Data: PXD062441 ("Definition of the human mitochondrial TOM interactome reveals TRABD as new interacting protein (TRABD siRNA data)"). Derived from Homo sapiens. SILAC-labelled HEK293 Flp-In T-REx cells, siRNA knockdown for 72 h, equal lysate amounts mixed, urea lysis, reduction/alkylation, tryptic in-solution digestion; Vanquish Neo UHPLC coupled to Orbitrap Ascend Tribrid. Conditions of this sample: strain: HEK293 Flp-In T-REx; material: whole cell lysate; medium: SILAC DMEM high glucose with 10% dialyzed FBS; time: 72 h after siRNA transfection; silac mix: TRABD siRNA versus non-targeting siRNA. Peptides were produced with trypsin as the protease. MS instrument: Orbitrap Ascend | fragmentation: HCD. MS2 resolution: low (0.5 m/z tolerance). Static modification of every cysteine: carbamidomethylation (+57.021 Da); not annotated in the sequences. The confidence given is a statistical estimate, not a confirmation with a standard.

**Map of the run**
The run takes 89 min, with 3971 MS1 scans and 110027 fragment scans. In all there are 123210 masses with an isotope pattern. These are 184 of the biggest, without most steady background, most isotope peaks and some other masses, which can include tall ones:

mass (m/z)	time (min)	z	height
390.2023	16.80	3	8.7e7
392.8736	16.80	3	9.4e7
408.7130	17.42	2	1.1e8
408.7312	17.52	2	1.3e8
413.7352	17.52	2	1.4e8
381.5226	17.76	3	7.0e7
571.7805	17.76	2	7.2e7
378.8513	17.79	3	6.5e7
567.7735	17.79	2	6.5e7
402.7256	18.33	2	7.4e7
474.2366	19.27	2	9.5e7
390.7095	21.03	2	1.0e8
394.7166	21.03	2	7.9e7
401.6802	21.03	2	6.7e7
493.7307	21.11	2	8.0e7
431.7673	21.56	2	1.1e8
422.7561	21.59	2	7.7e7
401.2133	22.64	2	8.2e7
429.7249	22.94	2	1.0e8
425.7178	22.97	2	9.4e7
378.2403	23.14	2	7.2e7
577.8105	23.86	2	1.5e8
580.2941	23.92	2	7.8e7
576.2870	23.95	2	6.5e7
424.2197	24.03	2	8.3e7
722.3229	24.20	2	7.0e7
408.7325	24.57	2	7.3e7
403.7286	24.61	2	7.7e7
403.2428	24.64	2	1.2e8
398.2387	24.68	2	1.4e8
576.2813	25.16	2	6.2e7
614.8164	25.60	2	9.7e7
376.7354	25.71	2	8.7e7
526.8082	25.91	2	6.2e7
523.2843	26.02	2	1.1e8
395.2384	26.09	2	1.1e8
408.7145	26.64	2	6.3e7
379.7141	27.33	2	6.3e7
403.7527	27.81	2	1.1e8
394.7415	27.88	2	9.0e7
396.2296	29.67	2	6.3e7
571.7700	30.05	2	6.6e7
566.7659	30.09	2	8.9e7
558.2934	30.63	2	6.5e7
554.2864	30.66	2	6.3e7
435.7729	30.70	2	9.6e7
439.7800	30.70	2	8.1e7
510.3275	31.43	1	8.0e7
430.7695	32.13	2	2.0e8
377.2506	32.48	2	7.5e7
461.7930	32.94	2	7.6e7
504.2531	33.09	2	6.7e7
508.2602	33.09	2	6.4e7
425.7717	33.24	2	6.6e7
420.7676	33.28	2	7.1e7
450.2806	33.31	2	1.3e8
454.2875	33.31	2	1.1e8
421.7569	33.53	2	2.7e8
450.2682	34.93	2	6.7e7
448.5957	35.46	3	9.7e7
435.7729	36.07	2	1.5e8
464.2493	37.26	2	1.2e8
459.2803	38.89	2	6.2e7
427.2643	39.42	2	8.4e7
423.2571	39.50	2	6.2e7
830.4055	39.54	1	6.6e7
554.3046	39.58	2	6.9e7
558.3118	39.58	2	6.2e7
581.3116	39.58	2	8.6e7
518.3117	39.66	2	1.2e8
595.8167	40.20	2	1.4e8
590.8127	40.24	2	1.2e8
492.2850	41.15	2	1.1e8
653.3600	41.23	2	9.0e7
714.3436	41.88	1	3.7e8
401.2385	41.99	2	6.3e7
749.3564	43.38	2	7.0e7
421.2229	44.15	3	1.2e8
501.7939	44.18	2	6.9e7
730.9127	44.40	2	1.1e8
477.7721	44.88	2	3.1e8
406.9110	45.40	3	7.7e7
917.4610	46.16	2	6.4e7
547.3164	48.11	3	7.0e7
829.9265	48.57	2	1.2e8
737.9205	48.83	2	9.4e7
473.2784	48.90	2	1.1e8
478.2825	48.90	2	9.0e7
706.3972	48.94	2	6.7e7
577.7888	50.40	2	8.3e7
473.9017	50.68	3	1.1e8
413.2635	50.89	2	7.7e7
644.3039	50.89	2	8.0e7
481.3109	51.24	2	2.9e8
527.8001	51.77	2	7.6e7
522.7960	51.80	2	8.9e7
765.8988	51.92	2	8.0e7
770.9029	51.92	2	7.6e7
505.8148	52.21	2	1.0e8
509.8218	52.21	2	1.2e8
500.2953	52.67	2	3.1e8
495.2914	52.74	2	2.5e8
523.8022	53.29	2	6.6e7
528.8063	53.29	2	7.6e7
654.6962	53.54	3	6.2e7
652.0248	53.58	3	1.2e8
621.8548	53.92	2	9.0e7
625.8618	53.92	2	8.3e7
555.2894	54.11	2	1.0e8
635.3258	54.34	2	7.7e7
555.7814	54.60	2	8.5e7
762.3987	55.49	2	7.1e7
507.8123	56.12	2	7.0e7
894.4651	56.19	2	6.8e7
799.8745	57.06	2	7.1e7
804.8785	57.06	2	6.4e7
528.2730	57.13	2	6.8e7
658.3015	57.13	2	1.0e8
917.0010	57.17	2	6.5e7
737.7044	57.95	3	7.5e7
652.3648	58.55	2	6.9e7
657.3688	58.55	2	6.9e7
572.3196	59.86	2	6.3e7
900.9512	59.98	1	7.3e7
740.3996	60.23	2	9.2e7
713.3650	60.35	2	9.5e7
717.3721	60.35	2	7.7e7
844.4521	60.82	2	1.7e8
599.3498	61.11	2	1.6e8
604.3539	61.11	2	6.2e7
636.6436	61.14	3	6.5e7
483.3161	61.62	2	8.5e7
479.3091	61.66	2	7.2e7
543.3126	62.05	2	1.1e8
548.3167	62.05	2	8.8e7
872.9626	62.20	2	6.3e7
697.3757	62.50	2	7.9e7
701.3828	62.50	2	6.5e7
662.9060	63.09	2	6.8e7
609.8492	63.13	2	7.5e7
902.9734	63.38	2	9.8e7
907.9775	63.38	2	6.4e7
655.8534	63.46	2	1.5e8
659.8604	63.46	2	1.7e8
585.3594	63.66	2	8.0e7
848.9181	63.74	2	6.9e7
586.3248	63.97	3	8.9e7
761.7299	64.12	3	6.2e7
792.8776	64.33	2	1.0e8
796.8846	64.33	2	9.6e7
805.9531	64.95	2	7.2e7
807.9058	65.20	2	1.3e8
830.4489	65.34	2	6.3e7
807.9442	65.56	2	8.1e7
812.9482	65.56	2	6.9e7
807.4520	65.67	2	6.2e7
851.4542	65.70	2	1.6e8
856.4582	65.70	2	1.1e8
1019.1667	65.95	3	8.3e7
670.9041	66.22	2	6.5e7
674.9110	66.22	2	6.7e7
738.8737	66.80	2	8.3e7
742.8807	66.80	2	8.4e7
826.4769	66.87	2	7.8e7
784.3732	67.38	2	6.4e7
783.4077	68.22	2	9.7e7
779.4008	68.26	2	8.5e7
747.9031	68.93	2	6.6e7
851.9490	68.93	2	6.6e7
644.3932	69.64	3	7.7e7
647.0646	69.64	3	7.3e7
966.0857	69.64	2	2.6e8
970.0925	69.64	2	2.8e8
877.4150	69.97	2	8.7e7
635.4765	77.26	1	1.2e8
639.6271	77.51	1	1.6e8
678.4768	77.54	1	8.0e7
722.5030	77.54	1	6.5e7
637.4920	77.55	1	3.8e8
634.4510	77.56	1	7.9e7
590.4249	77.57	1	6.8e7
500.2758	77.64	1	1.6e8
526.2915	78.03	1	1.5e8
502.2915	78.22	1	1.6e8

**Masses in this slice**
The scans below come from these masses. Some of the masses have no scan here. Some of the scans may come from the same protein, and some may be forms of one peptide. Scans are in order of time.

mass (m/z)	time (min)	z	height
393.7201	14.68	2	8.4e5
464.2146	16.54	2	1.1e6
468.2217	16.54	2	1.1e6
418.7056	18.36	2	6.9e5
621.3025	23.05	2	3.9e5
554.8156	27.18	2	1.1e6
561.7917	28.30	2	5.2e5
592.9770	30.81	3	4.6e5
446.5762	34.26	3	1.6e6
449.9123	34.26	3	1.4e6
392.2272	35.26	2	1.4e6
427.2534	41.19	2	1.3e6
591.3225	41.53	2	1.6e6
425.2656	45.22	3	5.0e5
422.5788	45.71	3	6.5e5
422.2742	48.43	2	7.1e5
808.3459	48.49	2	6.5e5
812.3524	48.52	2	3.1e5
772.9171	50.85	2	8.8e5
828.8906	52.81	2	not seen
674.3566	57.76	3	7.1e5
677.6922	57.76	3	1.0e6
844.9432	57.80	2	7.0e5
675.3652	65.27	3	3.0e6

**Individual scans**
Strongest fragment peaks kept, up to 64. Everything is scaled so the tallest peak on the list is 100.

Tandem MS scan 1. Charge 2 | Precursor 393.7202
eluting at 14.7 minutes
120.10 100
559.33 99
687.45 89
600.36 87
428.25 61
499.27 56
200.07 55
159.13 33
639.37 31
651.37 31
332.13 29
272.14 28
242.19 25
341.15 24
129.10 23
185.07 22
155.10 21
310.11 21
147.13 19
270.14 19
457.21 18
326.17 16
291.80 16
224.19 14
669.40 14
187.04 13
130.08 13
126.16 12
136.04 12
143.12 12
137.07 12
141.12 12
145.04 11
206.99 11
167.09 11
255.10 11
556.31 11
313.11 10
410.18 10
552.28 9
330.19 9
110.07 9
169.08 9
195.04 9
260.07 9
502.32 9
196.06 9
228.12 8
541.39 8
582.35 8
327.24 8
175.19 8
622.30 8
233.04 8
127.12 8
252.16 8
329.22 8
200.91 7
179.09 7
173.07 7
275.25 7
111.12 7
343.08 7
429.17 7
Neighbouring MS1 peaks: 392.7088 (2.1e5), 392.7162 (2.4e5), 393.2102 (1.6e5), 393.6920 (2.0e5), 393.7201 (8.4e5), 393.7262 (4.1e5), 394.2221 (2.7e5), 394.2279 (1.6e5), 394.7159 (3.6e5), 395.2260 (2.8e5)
Peptide call: VSTASVGR(+10), almost certain, 99%
From: Ribosome biogenesis regulatory protein homolog (RRS1, Q15050)
Marked peaks: 185.07 [y1]; 242.19 [y2]; 428.25 [y4]; 499.27 [y5]; 600.36 [y6]; 687.45 [y7]; 187.04 [b2]; 167.09 [y1-H2O]; 224.19 [y2-H2O]; 582.35 [y6-H2O]; 669.40 [y7-H2O]; 169.08 [b2-H2O]; 270.14 [b3-H2O]; 159.13 [a2]; 260.07 [a3]; 341.15 [y3 or b4-H2O]; 429.17 [y4+i]

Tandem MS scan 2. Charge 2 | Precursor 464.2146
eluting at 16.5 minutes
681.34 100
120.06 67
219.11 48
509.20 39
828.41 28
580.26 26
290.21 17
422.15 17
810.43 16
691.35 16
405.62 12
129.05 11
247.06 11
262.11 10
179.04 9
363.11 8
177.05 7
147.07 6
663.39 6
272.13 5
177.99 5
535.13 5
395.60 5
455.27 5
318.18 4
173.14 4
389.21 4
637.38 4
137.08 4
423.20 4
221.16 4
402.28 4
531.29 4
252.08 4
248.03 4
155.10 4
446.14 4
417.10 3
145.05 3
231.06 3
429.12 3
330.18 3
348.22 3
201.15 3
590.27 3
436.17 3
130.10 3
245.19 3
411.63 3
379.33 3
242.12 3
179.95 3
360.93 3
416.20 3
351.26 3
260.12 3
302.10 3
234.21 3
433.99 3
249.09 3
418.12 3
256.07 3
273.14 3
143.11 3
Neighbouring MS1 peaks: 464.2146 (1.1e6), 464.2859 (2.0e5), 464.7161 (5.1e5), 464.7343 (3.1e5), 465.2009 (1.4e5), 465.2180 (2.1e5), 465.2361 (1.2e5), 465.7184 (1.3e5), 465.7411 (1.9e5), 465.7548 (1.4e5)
Peptide call: VFTASCDK, almost certain, 99%
From: mRNA export factor RAE1 (RAE1, P78406)
Marked peaks: 147.07 [y1]; 262.11 [y2]; 422.15 [y3]; 509.20 [y4]; 580.26 [y5]; 681.34 [y6]; 828.41 [y7]; 247.06 [b2]; 348.22 [b3]; 129.05 [y1-H2O]; 405.62 [y7-H2O²⁺]; 330.18 [b3-H2O]; 219.11 [a2]; 120.06 [immonium F]; 423.20 [y3+i]

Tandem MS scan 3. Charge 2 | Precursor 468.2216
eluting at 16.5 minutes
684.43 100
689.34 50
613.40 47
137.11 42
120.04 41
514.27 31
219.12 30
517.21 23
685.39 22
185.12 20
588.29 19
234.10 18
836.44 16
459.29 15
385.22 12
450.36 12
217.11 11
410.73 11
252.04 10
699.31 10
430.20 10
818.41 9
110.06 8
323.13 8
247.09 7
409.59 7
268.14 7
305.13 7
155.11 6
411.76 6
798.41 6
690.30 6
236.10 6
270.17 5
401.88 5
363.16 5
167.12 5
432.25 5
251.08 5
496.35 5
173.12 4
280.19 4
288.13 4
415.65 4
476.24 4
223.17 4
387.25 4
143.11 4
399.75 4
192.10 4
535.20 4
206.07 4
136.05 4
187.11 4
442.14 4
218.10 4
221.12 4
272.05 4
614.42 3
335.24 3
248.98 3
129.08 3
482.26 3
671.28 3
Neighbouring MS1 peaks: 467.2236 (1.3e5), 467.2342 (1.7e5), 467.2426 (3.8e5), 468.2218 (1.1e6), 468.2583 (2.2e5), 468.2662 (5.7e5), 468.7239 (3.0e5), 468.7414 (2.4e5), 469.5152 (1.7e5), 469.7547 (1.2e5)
Against scan 2, this peptide measures about 8.01 Da heavier. Shared peaks include that scan's b2. Shifted by that mass: that scan's y1 to 155.11, y2 to 270.17, y3 to 430.20, y4 to 517.21, y5 to 588.29.
Peptide call: VFTASCDK(+8), almost certain, 99%
From: mRNA export factor RAE1 (RAE1, P78406)
Marked peaks: 155.11 [y1]; 270.17 [y2]; 430.20 [y3]; 517.21 [y4]; 588.29 [y5]; 689.34 [y6]; 836.44 [y7]; 247.09 [b2]; 137.11 [y1-H2O]; 671.28 [y6-H2O]; 818.41 [y7-H2O]; 219.12 [a2]; 459.29 [prec-H2O²⁺]; 120.04 [immonium F]; 690.30 [y6+i]

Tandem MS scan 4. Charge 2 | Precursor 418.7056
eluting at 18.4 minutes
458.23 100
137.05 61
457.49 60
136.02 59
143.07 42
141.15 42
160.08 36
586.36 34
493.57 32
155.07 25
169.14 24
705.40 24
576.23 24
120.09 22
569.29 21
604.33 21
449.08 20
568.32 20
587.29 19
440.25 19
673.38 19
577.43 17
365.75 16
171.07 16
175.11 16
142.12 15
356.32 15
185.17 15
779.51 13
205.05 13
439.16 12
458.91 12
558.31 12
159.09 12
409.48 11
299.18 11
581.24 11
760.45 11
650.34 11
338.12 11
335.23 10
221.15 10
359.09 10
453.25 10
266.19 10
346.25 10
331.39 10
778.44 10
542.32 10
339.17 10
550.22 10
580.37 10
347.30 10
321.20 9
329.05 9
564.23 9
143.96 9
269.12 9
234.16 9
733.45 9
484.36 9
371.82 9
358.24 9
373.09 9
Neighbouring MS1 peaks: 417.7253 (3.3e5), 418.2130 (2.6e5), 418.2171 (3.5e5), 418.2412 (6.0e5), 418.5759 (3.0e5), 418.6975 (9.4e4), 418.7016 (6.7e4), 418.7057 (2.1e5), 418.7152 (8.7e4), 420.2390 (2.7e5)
Peptide call: MTFTSNK(+8), almost certain, 99%
From: Cytosolic acyl coenzyme A thioester hydrolase (ACOT7, O00154) (or a close relative)
Marked peaks: 155.07 [y1]; 269.12 [y2]; 356.32 [y3]; 604.33 [y5]; 705.40 [y6]; 568.32 [b5]; 137.05 [y1-H2O]; 440.25 [y4-NH3]; 550.22 [b5-H2O]; 205.05 [a2]; 120.09 [immonium F]

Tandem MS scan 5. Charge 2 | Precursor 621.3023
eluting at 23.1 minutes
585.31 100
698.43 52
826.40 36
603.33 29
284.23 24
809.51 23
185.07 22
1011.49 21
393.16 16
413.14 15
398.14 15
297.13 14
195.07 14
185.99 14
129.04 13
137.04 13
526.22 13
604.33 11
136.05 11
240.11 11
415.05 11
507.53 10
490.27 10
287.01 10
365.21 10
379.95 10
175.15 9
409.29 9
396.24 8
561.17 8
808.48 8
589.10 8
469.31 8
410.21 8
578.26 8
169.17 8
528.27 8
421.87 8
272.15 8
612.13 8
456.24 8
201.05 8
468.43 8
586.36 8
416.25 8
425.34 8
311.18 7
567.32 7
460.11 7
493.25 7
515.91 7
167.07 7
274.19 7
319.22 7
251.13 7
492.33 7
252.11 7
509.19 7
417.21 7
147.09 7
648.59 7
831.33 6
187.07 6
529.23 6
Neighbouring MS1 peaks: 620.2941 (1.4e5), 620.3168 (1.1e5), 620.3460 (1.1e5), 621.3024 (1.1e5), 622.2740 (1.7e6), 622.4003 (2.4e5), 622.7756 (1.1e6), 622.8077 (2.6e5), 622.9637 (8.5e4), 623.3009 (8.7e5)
Peptide call: ETGQQIGDEVR(+10), almost certain, 99%
From: Egl nine homolog 1 (EGLN1, Q9GZT9)
Marked peaks: 185.07 [y1]; 284.23 [y2]; 413.14 [y3]; 528.27 [y4]; 585.31 [y5]; 698.43 [y6]; 826.40 [y7]; 1011.49 [y9]; 167.07 [y1-H2O]; 396.24 [y3-NH3]; 567.32 [y5-H2O]; 398.14 [b4-H2O]; 526.22 [b5-H2O]; 586.36 [y5+i]

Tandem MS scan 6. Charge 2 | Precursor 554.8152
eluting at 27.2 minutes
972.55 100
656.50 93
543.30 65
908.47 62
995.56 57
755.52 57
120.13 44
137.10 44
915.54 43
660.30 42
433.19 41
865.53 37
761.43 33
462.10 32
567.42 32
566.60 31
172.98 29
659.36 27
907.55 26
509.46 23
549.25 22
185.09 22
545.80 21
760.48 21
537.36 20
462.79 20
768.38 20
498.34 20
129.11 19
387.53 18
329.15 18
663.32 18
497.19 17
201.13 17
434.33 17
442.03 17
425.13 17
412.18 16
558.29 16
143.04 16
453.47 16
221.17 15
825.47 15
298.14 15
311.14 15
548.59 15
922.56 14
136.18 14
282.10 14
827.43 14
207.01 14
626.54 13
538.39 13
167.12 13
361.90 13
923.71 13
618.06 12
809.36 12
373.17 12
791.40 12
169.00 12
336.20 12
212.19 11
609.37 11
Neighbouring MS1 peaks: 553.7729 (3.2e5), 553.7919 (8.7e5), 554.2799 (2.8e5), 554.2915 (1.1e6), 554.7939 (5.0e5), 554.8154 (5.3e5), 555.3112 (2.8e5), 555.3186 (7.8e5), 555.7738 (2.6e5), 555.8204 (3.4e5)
Peptide call: K(+8)GCVITISGR(+10), almost certain, 99%
From: Cytosolic acyl coenzyme A thioester hydrolase (ACOT7, O00154)
Marked peaks: 185.09 [y1]; 329.15 [y3]; 543.30 [y5]; 656.50 [y6]; 755.52 [y7]; 915.54 [y8]; 972.55 [y9]; 566.60 [b5]; 167.12 [y1-H2O]; 311.14 [y3-H2O]; 336.20 [b3-H2O]; 549.25 [b5-NH3]; 907.55 [b9-NH3]; 545.80 [prec-H2O²⁺]

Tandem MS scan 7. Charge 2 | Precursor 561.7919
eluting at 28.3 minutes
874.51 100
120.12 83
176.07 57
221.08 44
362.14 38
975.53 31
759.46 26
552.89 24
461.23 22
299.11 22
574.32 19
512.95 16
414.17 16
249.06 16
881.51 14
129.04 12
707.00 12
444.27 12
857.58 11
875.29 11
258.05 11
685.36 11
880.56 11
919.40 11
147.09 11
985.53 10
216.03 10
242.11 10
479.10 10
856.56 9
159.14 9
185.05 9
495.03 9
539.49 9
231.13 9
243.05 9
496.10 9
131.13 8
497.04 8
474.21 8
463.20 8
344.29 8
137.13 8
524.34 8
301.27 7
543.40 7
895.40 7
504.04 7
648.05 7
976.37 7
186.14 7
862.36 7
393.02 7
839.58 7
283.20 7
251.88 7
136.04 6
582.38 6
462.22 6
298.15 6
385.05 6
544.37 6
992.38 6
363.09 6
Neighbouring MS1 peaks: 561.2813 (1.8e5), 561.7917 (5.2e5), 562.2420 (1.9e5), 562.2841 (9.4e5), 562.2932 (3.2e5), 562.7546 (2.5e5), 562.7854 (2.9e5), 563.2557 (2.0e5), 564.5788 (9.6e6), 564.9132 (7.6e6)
Peptide call: FTDGQLVSQK, almost certain, 99%
From: Egl nine homolog 1 (EGLN1, Q9GZT9)
Marked peaks: 147.09 [y1]; 362.14 [y3]; 461.23 [y4]; 574.32 [y5]; 759.46 [y7]; 874.51 [y8]; 975.53 [y9]; 249.06 [b2]; 129.04 [y1-H2O]; 258.05 [y2-NH3]; 344.29 [y3-H2O]; 444.27 [y4-NH3]; 685.36 [y6-NH3]; 231.13 [b2-H2O]; 221.08 [a2]; 552.89 [prec-H2O²⁺]; 363.09 [y3+i]; 462.22 [y4+i]

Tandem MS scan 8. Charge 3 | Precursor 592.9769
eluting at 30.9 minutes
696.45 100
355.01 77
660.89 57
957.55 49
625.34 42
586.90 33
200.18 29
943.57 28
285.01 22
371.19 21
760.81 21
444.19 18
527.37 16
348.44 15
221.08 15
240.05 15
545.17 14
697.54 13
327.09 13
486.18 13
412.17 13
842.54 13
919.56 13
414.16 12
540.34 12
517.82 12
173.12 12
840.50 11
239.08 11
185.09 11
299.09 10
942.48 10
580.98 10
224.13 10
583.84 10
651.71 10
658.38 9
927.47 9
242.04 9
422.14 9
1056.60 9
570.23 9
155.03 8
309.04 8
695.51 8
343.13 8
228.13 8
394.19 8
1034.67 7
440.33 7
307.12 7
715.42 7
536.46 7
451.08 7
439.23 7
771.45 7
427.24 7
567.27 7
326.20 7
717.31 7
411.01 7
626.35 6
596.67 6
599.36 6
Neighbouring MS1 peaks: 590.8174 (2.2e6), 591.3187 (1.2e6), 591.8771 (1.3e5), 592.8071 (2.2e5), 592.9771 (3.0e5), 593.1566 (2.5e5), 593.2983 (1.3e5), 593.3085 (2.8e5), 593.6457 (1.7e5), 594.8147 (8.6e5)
Peptide call: QQSIAGSADSK(+8)PIDVSR(+10), almost certain, 99%
From: Aminoacyl tRNA synthase complex-interacting multifunctional protein 1 (AIMP1, Q12904)
Marked peaks: 185.09 [y1]; 371.19 [y3]; 486.18 [y4]; 599.36 [y5]; 696.45 [y6]; 919.56 [y8]; 1034.67 [y9]; 517.82 [y9²⁺]; 596.67 [y11²⁺]; 625.34 [y12²⁺]; 660.89 [y13²⁺]; 717.31 [y14²⁺]; 760.81 [y15²⁺]; 239.08 [b2-H2O]; 240.05 [b2-NH3]; 326.20 [b3-H2O]; 327.09 [b3-NH3]; 439.23 [b4-H2O]; 440.33 [b4-NH3]; 567.27 [b6-H2O]; 580.98 [b12-H2O²⁺]; 586.90 [prec-H2O³⁺]; 697.54 [y6+i]

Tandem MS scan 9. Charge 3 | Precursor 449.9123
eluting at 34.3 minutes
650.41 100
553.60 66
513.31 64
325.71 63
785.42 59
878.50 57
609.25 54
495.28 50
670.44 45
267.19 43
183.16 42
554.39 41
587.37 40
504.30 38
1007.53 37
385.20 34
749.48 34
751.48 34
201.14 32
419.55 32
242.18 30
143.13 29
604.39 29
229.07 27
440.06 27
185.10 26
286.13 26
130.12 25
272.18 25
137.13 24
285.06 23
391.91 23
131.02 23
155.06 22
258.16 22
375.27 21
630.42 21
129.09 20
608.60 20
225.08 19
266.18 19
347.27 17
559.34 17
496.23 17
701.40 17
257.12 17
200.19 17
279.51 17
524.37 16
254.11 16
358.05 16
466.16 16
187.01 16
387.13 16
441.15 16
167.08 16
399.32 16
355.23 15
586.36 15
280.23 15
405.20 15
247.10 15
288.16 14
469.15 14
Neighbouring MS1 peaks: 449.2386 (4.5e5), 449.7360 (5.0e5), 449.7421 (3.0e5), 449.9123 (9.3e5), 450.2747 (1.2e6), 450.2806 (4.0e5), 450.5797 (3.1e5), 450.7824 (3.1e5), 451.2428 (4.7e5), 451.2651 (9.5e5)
Peptide call: LQVEEVHQLSR(+10), almost certain, 99%
From: Diablo IAP-binding mitochondrial protein (DIABLO, Q9NR28)
Marked peaks: 185.10 [y1]; 272.18 [y2]; 385.20 [y3]; 513.31 [y4]; 650.41 [y5]; 325.71 [y5²⁺]; 749.48 [y6]; 375.27 [y6²⁺]; 878.50 [y7]; 440.06 [y7²⁺]; 1007.53 [y8]; 504.30 [y8²⁺]; 553.60 [y9²⁺]; 242.18 [b2]

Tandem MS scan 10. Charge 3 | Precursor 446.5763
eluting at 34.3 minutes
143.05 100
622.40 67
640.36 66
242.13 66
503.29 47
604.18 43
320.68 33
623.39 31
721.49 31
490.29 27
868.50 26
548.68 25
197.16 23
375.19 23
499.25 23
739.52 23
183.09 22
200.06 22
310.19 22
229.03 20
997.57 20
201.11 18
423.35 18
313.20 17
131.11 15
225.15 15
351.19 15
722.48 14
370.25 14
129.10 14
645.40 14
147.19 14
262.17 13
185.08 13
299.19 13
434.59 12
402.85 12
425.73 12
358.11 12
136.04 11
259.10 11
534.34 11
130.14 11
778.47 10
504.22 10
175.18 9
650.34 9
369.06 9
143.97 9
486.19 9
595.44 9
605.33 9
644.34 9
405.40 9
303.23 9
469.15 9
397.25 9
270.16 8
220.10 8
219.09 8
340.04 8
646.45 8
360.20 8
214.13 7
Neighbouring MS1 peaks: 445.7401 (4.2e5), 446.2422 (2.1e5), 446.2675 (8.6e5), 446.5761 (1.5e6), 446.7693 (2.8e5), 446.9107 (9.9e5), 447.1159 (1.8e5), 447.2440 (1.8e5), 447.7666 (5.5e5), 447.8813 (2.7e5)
Relative to scan 9, the neutral mass is about 10.01 Da lighter. Shared peaks include scan 9's b2. Moved by the same mass: scan 9's y1 to 175.18, y2 to 262.17, y3 to 375.19, y4 to 503.29, y5 to 640.36.
Peptide call: LQVEEVHQLSR, almost certain, 99%
From: Diablo IAP-binding mitochondrial protein (DIABLO, Q9NR28)
Marked peaks: 175.18 [y1]; 262.17 [y2]; 375.19 [y3]; 503.29 [y4]; 640.36 [y5]; 320.68 [y5²⁺]; 739.52 [y6]; 370.25 [y6²⁺]; 868.50 [y7]; 997.57 [y8]; 499.25 [y8²⁺]; 242.13 [b2]; 225.15 [b2-NH3]; 214.13 [a2]; 313.20 [a3]; 504.22 [y4+i]

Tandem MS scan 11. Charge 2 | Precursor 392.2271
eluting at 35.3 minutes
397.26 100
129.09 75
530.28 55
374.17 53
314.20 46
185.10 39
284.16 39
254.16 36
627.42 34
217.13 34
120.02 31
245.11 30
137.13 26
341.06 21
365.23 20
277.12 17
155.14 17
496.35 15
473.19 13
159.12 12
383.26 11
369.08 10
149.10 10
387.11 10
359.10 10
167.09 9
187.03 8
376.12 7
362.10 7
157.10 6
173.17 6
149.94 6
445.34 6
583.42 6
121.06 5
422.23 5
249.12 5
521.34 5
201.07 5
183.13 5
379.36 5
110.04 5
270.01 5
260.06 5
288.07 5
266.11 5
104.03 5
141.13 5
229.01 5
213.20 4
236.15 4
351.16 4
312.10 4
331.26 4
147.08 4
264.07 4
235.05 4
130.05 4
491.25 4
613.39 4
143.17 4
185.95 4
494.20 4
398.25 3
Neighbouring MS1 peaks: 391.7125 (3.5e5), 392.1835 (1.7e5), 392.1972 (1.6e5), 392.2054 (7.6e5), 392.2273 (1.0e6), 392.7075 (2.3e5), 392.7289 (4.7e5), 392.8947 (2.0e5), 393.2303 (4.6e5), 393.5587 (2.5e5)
Peptide call: GVPFEVK(+8), almost certain, 99%
From: Aminoacyl tRNA synthase complex-interacting multifunctional protein 1 (AIMP1, Q12904)
Marked peaks: 155.14 [y1]; 530.28 [y4]; 627.42 [y5]; 314.20 [y5²⁺]; 157.10 [b2]; 137.13 [y1-H2O]; 365.23 [y3-H2O]; 129.09 [a2]; 254.16 [b3 or y2]; 120.02 [immonium F]

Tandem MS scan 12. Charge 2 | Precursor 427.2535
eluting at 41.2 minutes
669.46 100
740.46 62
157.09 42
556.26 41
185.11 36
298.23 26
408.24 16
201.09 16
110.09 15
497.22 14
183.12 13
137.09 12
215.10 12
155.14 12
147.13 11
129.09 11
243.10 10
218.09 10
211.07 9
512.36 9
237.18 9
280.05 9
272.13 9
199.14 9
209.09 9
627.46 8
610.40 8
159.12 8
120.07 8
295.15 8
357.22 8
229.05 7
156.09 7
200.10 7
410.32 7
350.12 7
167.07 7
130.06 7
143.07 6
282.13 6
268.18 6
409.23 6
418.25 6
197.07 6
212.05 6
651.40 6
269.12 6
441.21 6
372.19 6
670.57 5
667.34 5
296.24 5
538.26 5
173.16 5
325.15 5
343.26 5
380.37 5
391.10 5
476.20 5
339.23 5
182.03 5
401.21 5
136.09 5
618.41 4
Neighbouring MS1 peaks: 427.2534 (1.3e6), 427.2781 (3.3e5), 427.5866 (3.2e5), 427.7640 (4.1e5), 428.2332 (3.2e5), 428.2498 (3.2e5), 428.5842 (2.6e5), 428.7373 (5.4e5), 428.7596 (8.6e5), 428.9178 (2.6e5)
Peptide call: LALEELR(+10), almost certain, 99%
From: E3 ubiquitin-protein ligase RING2 (RNF2, Q99496) (or a close relative)
Marked peaks: 556.26 [y4]; 669.46 [y5]; 740.46 [y6]; 157.09 [a2]; 185.11 [y1 or b2]; 298.23 [y2 or b3]; 670.57 [y5+i]

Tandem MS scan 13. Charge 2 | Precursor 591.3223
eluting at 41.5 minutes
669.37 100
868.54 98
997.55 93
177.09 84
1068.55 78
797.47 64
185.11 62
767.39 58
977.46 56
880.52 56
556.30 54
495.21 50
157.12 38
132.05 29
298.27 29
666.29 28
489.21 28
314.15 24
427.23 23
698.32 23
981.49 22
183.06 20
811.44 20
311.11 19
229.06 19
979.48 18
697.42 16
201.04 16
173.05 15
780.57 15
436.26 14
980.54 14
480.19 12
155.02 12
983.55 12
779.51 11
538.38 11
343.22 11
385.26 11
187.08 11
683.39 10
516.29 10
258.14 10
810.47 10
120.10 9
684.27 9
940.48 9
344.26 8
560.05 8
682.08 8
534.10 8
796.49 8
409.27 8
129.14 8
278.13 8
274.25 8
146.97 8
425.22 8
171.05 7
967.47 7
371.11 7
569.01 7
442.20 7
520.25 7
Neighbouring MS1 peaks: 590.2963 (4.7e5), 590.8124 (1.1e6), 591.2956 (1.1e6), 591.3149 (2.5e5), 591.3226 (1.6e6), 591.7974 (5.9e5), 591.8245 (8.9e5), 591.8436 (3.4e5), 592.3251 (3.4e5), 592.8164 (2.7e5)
Peptide call: LAEAQIEELR(+10), almost certain, 99%
From: Diablo IAP-binding mitochondrial protein (DIABLO, Q9NR28)
Marked peaks: 298.27 [y2]; 427.23 [y3]; 556.30 [y4]; 669.37 [y5]; 797.47 [y6]; 868.54 [y7]; 997.55 [y8]; 1068.55 [y9]; 314.15 [b3]; 385.26 [b4]; 409.27 [y3-H2O]; 495.21 [b5-H2O]; 157.12 [a2]; 185.11 [y1 or b2]; 979.48 [b9-H2O or y8-H2O]

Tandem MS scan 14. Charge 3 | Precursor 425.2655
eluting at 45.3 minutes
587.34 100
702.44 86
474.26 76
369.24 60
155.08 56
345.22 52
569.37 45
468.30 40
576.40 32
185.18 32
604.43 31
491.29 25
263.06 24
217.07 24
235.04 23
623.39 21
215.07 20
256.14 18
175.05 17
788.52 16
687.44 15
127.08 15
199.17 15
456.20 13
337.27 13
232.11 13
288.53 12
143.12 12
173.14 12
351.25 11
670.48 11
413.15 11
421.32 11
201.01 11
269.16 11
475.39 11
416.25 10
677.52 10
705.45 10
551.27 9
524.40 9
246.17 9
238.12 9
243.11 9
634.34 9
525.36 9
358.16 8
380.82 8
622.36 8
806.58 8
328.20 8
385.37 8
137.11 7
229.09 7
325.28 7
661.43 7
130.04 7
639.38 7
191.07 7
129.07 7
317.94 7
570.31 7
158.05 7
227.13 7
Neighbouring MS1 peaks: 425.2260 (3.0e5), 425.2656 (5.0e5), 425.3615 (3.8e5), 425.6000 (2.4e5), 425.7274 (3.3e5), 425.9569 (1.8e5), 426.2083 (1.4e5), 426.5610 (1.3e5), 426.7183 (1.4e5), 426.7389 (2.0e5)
Peptide call: GIR(+10)PGLTTVLAR(+10), almost certain, 99%
From: DnaJ homolog subfamily C member 11 (DNAJC11, Q9NVH1)
Marked peaks: 185.18 [y1]; 256.14 [y2]; 369.24 [y3]; 468.30 [y4]; 569.37 [y5]; 670.48 [y6]; 337.27 [b3]; 491.29 [b5]; 246.17 [b5²⁺]; 604.43 [b6]; 705.45 [b7]; 806.58 [b8]; 238.12 [y2-H2O]; 351.25 [y3-H2O]; 416.25 [b4-H2O]; 474.26 [b5-NH3]; 687.44 [b7-H2O]; 143.12 [a2]; 475.39 [b5-NH3+i]; 570.31 [y5+i]

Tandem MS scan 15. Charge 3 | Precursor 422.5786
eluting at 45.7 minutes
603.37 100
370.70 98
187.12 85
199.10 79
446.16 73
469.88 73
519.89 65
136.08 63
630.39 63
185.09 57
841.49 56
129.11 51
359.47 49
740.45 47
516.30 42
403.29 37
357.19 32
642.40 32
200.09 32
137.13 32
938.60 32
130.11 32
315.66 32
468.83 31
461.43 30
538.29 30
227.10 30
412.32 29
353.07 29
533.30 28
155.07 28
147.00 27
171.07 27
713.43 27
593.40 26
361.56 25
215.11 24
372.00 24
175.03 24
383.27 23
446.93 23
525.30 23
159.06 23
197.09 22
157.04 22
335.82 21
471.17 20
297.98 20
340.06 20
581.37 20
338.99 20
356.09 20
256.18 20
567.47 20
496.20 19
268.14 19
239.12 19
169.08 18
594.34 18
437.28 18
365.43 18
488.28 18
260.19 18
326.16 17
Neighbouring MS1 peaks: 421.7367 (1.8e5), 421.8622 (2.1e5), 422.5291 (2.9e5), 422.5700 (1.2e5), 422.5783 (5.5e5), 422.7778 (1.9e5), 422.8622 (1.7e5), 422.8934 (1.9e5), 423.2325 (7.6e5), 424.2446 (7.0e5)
Peptide call: LLTPTHSFLAR(+10), almost certain, 99%
From: Ensconsin (MAP7, Q14244)
Marked peaks: 185.09 [y1]; 256.18 [y2]; 516.30 [y4]; 603.37 [y5]; 740.45 [y6]; 370.70 [y6²⁺]; 841.49 [y7]; 938.60 [y8]; 469.88 [y8²⁺]; 227.10 [b2]; 239.12 [y2-NH3]; 199.10 [a2]

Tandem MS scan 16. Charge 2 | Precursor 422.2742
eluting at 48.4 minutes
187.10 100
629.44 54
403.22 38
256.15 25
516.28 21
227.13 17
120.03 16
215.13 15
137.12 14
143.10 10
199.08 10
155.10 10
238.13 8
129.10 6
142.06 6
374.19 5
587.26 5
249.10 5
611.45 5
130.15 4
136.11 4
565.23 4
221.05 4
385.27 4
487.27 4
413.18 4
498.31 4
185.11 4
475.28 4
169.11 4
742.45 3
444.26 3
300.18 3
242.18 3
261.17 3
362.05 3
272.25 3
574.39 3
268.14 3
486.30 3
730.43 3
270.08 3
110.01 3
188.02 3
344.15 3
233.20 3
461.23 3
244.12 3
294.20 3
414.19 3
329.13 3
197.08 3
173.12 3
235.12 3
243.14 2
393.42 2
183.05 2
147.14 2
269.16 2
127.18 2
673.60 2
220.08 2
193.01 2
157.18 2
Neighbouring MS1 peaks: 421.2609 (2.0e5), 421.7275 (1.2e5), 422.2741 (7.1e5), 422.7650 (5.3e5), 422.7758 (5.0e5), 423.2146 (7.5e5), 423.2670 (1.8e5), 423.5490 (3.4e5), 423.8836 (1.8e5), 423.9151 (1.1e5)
Peptide call: TIILFTK(+8), almost certain, 99%
From: Importin-11 (IPO11, Q9UI26)
Marked peaks: 155.10 [y1]; 256.15 [y2]; 403.22 [y3]; 516.28 [y4]; 629.44 [y5]; 742.45 [y6]; 215.13 [b2]; 137.12 [y1-H2O]; 238.13 [y2-H2O]; 498.31 [y4-H2O]; 611.45 [y5-H2O]; 197.08 [b2-H2O]; 187.10 [a2]; 300.18 [a3]; 120.03 [immonium F]

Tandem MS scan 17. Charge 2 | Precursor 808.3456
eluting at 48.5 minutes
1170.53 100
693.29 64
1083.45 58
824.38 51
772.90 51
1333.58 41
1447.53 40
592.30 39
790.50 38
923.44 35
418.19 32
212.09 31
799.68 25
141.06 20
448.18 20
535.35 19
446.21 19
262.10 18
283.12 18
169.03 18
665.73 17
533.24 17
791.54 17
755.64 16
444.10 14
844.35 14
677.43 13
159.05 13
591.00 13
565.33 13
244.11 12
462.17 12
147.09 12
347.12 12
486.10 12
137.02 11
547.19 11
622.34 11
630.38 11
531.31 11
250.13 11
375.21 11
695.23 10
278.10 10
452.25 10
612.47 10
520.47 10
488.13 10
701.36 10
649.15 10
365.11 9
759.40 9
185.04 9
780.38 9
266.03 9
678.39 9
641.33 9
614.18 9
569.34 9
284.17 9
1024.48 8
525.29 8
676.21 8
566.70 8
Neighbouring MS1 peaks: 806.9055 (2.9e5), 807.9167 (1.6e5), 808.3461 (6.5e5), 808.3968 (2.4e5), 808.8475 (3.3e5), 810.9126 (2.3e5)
Peptide call: APNYSCVMTGSWDK, almost certain, 99%
From: mRNA export factor RAE1 (RAE1, P78406)
Marked peaks: 147.09 [y1]; 262.10 [y2]; 448.18 [y3]; 535.35 [y4]; 592.30 [y5]; 824.38 [y7]; 923.44 [y8]; 1083.45 [y9]; 1170.53 [y10]; 1333.58 [y11]; 1447.53 [y12]; 772.90 [y13²⁺]; 169.03 [b2]; 283.12 [b3]; 446.21 [b4]; 533.24 [b5]; 1024.48 [b9]; 244.11 [y2-H2O]; 266.03 [b3-NH3]; 676.21 [b6-NH3]; 141.06 [a2]; 418.19 [a4]; 693.29 [y6 or b6]; 159.05 [immonium W]

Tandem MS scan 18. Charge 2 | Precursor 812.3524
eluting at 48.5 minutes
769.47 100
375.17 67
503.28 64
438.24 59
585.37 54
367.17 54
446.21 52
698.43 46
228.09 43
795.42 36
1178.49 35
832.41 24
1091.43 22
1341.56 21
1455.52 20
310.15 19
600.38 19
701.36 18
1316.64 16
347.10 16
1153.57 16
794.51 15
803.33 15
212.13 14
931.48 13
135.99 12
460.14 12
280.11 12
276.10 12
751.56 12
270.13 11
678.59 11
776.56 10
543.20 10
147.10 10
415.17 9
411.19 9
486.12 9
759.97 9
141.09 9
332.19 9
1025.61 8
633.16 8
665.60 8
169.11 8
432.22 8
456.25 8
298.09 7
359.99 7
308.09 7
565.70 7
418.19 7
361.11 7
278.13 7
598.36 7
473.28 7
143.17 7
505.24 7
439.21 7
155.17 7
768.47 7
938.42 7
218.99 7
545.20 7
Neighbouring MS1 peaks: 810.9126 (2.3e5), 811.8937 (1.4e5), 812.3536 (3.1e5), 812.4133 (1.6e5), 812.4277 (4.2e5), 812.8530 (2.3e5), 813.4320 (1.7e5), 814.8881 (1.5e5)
Against scan 17, this peptide measures about 8.01 Da heavier. Shared peaks include scan 17's b2 and b4. Moved by the same mass: scan 17's y1 to 155.17, y2 to 270.13, y3 to 456.25, y4 to 543.20, y5 to 600.38.
Peptide call: APNYSCVMTGSWDK(+8), almost certain, 99%
From: mRNA export factor RAE1 (RAE1, P78406)
Marked peaks: 155.17 [y1]; 270.13 [y2]; 456.25 [y3]; 543.20 [y4]; 600.38 [y5]; 701.36 [y6]; 832.41 [y7]; 931.48 [y8]; 1091.43 [y9]; 1178.49 [y10]; 1341.56 [y11]; 1455.52 [y12]; 169.11 [b2]; 446.21 [b4]; 438.24 [y3-H2O]; 141.09 [a2]; 418.19 [a4]; 505.24 [a5]; 803.33 [prec-H2O²⁺]; 135.99 [immonium Y]

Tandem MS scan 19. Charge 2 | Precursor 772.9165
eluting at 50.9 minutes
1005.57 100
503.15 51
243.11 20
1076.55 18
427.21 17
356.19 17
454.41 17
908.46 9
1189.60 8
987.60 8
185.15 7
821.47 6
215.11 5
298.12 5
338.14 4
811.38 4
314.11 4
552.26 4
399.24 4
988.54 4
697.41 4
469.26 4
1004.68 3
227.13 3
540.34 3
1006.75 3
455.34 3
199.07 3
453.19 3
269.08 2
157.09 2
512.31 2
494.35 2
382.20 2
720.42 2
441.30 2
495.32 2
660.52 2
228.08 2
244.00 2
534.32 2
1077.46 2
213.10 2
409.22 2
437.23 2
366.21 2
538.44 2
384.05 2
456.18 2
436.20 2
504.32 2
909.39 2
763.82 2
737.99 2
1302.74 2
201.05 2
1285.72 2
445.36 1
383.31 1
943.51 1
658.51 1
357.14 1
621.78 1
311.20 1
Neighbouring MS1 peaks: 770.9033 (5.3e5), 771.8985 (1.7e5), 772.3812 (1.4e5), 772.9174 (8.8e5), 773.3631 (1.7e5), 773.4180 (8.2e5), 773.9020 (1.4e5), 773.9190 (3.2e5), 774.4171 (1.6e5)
Peptide call: IEILAPPNGSVPGDR(+10), almost certain, 99%
From: Aminoacyl tRNA synthase complex-interacting multifunctional protein 1 (AIMP1, Q12904)
Marked peaks: 185.15 [y1]; 454.41 [y4]; 697.41 [y7]; 811.38 [y8]; 908.46 [y9]; 1005.57 [y10]; 503.15 [y10²⁺]; 1076.55 [y11]; 1189.60 [y12]; 243.11 [b2]; 356.19 [b3]; 469.26 [b4]; 540.34 [b5]; 987.60 [y10-H2O]; 494.35 [y10-H2O²⁺]; 338.14 [b3-H2O]; 215.11 [a2]; 441.30 [a4]; 512.31 [a5]; 455.34 [y4+i]; 909.39 [y9+i]; 1006.75 [y10+i]; 1077.46 [y11+i]

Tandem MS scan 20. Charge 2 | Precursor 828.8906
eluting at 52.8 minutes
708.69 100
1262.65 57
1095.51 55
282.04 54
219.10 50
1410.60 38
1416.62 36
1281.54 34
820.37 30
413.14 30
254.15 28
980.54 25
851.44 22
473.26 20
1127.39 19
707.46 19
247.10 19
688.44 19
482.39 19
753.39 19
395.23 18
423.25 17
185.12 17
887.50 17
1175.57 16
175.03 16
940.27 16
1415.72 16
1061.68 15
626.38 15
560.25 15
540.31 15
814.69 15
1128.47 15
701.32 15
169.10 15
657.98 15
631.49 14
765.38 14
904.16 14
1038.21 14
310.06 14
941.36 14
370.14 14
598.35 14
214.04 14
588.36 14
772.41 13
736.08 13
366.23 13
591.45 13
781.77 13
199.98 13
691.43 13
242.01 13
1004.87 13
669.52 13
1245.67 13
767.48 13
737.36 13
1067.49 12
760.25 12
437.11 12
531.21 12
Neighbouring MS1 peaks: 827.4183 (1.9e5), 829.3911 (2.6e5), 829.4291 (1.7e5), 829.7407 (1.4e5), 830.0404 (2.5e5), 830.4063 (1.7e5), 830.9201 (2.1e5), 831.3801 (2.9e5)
Peptide call: FVESVDEYQFVER(+10), almost certain, 99%
From: Large ribosomal subunit protein mL49 (MRPL49, Q13405)
Marked peaks: 185.12 [y1]; 413.14 [y3]; 560.25 [y4]; 688.44 [y5]; 851.44 [y6]; 980.54 [y7]; 1095.51 [y8]; 1281.54 [y10]; 1410.60 [y11]; 247.10 [b2]; 395.23 [y3-H2O]; 219.10 [a2]

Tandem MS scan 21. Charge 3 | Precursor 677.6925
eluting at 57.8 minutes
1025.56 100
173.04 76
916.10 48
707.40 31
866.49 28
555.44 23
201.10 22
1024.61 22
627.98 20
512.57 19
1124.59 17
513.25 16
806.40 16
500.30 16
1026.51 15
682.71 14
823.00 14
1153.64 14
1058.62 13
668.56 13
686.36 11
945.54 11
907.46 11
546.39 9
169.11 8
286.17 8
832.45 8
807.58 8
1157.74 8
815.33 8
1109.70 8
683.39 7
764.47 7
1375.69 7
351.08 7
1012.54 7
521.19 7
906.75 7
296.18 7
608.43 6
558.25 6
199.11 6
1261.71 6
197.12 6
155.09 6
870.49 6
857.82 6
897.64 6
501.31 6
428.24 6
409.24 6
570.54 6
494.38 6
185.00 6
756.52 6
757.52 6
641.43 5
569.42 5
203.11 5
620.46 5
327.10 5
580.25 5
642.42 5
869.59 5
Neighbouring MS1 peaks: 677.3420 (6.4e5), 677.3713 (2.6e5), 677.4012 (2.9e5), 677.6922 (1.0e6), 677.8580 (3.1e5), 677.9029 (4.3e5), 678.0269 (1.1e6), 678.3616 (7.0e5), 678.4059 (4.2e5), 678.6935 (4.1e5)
Peptide call: TVVSGLVNHVPLEQMQNR(+10), almost certain, 99%
From: Aminoacyl tRNA synthase complex-interacting multifunctional protein 1 (AIMP1, Q12904)
Marked peaks: 185.00 [y1]; 558.25 [y4]; 686.36 [y5]; 815.33 [y6]; 1025.56 [y8]; 513.25 [y8²⁺]; 1124.59 [y9]; 1261.71 [y10]; 1375.69 [y11]; 823.00 [y14²⁺]; 866.49 [y15²⁺]; 916.10 [y16²⁺]; 201.10 [b2]; 409.24 [y3-H2O]; 173.04 [a2]; 1026.51 [y8+i]

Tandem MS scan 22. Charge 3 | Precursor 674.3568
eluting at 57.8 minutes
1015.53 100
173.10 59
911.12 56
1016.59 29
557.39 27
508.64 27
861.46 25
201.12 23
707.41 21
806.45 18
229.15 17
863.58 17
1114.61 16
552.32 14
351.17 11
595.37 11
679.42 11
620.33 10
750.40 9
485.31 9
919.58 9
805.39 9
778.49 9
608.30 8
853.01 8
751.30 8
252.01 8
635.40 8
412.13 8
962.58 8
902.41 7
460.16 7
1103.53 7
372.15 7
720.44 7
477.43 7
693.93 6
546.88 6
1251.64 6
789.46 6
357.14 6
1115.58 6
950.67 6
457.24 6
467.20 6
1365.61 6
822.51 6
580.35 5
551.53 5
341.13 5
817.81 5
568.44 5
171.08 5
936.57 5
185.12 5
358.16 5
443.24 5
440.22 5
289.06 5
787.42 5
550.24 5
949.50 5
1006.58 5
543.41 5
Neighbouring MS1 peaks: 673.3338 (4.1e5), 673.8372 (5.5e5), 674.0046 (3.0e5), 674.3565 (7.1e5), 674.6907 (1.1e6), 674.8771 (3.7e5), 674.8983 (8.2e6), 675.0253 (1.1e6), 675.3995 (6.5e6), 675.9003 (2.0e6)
Relative to scan 21, the neutral mass is about 10.01 Da lighter. Recurring here: scan 21's b2. Moved by the same mass: that scan's y6 to 805.39, y8 to 1015.53, y9 to 1114.61, y10 to 1251.64, y11 to 1365.61.
Peptide call: TVVSGLVNHVPLEQMQNR, almost certain, 99%
From: Aminoacyl tRNA synthase complex-interacting multifunctional protein 1 (AIMP1, Q12904)
Marked peaks: 289.06 [y2]; 805.39 [y6]; 1015.53 [y8]; 1114.61 [y9]; 1251.64 [y10]; 1365.61 [y11]; 789.46 [y13²⁺]; 861.46 [y15²⁺]; 911.12 [y16²⁺]; 201.12 [b2]; 557.39 [b6]; 1006.58 [b10]; 1103.53 [b11]; 552.32 [b11²⁺]; 787.42 [y6-H2O]; 543.41 [b11-H2O²⁺]; 173.10 [a2]; 1016.59 [y8+i]; 1115.58 [y9+i]

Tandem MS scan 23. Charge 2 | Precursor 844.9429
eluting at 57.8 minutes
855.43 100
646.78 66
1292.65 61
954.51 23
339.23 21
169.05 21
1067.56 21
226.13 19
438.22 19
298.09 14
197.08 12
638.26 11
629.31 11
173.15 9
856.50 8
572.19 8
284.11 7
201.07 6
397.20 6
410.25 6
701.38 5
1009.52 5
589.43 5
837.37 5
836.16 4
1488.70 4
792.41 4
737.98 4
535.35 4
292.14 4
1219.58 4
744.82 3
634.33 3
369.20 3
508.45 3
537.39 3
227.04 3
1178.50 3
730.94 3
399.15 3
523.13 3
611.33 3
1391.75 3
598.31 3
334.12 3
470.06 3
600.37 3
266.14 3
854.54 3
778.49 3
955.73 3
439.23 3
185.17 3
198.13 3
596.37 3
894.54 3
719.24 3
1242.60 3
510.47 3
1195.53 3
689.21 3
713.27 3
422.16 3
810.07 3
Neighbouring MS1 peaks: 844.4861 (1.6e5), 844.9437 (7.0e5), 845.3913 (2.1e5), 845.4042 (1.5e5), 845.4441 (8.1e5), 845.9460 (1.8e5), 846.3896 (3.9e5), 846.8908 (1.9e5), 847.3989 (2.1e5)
Peptide call: SLPVPQLVPETEDEK(+8), almost certain, 99%
From: Cytosolic acyl coenzyme A thioester hydrolase (ACOT7, O00154)
Marked peaks: 284.11 [y2]; 399.15 [y3]; 629.31 [y5]; 855.43 [y7]; 954.51 [y8]; 1067.56 [y9]; 1195.53 [y10]; 598.31 [y10²⁺]; 1292.65 [y11]; 646.78 [y11²⁺]; 1391.75 [y12]; 1488.70 [y13]; 201.07 [b2]; 298.09 [b3]; 397.20 [b4]; 266.14 [y2-H2O]; 611.33 [y5-H2O]; 837.37 [y7-H2O]; 1178.50 [y10-NH3]; 173.15 [a2]; 369.20 [a4]; 856.50 [y7+i]

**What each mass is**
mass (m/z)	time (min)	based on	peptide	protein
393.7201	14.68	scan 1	VSTASVGR(+10)	RRS1
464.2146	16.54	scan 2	VFTASCDK	RAE1
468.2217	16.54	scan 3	VFTASCDK(+8)	RAE1
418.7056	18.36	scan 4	MTFTSNK(+8)	ACOT7 (or a close relative)
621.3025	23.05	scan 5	ETGQQIGDEVR(+10)	EGLN1
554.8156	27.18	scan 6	K(+8)GCVITISGR(+10)	ACOT7
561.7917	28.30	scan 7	FTDGQLVSQK	EGLN1
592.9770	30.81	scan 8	QQSIAGSADSK(+8)PIDVSR(+10)	AIMP1
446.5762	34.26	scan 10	LQVEEVHQLSR	DIABLO
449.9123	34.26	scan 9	LQVEEVHQLSR(+10)	DIABLO
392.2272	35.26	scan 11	GVPFEVK(+8)	AIMP1
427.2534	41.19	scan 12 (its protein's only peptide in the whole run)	LALEELR(+10)	RNF2 (or a close relative) (rests on one peptide)
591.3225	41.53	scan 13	LAEAQIEELR(+10)	DIABLO
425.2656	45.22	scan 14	GIR(+10)PGLTTVLAR(+10)	DNAJC11
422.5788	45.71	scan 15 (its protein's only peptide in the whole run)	LLTPTHSFLAR(+10)	MAP7 (rests on one peptide)
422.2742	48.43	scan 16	TIILFTK(+8)	IPO11
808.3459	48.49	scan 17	APNYSCVMTGSWDK	RAE1
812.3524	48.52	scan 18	APNYSCVMTGSWDK(+8)	RAE1
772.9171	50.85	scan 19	IEILAPPNGSVPGDR(+10)	AIMP1
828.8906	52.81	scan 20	FVESVDEYQFVER(+10)	MRPL49
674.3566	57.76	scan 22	TVVSGLVNHVPLEQMQNR	AIMP1
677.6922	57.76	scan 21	TVVSGLVNHVPLEQMQNR(+10)	AIMP1
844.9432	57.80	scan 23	SLPVPQLVPETEDEK(+8)	ACOT7
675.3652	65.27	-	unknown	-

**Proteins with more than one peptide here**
- Scans 2, 3, 17 and 18: 2 peptides of mRNA export factor RAE1 (RAE1, P78406). These scans cover residues 101-108 and 138-151 of its 368 residues.
- Scans 4, 6 and 23: 3 peptides of Cytosolic acyl coenzyme A thioester hydrolase (ACOT7, O00154). These scans cover residues 286-302 and 341-355 of its 380 residues. 1 of the peptides could also come from a close relative.
- Scans 5 and 7: 2 peptides of Egl nine homolog 1 (EGLN1, Q9GZT9). These scans cover residues 217-227 and 235-244 of its 426 residues.
- Scans 8, 11, 19, 21 and 22: 4 peptides of Aminoacyl tRNA synthase complex-interacting multifunctional protein 1 (AIMP1, Q12904). These scans cover residues 138-154, 188-205, 236-250 and 290-296 of its 312 residues.
- Scans 9, 10 and 13: 2 peptides of Diablo IAP-binding mitochondrial protein (DIABLO, Q9NR28). These scans cover residues 192-202 and 208-217 of its 239 residues.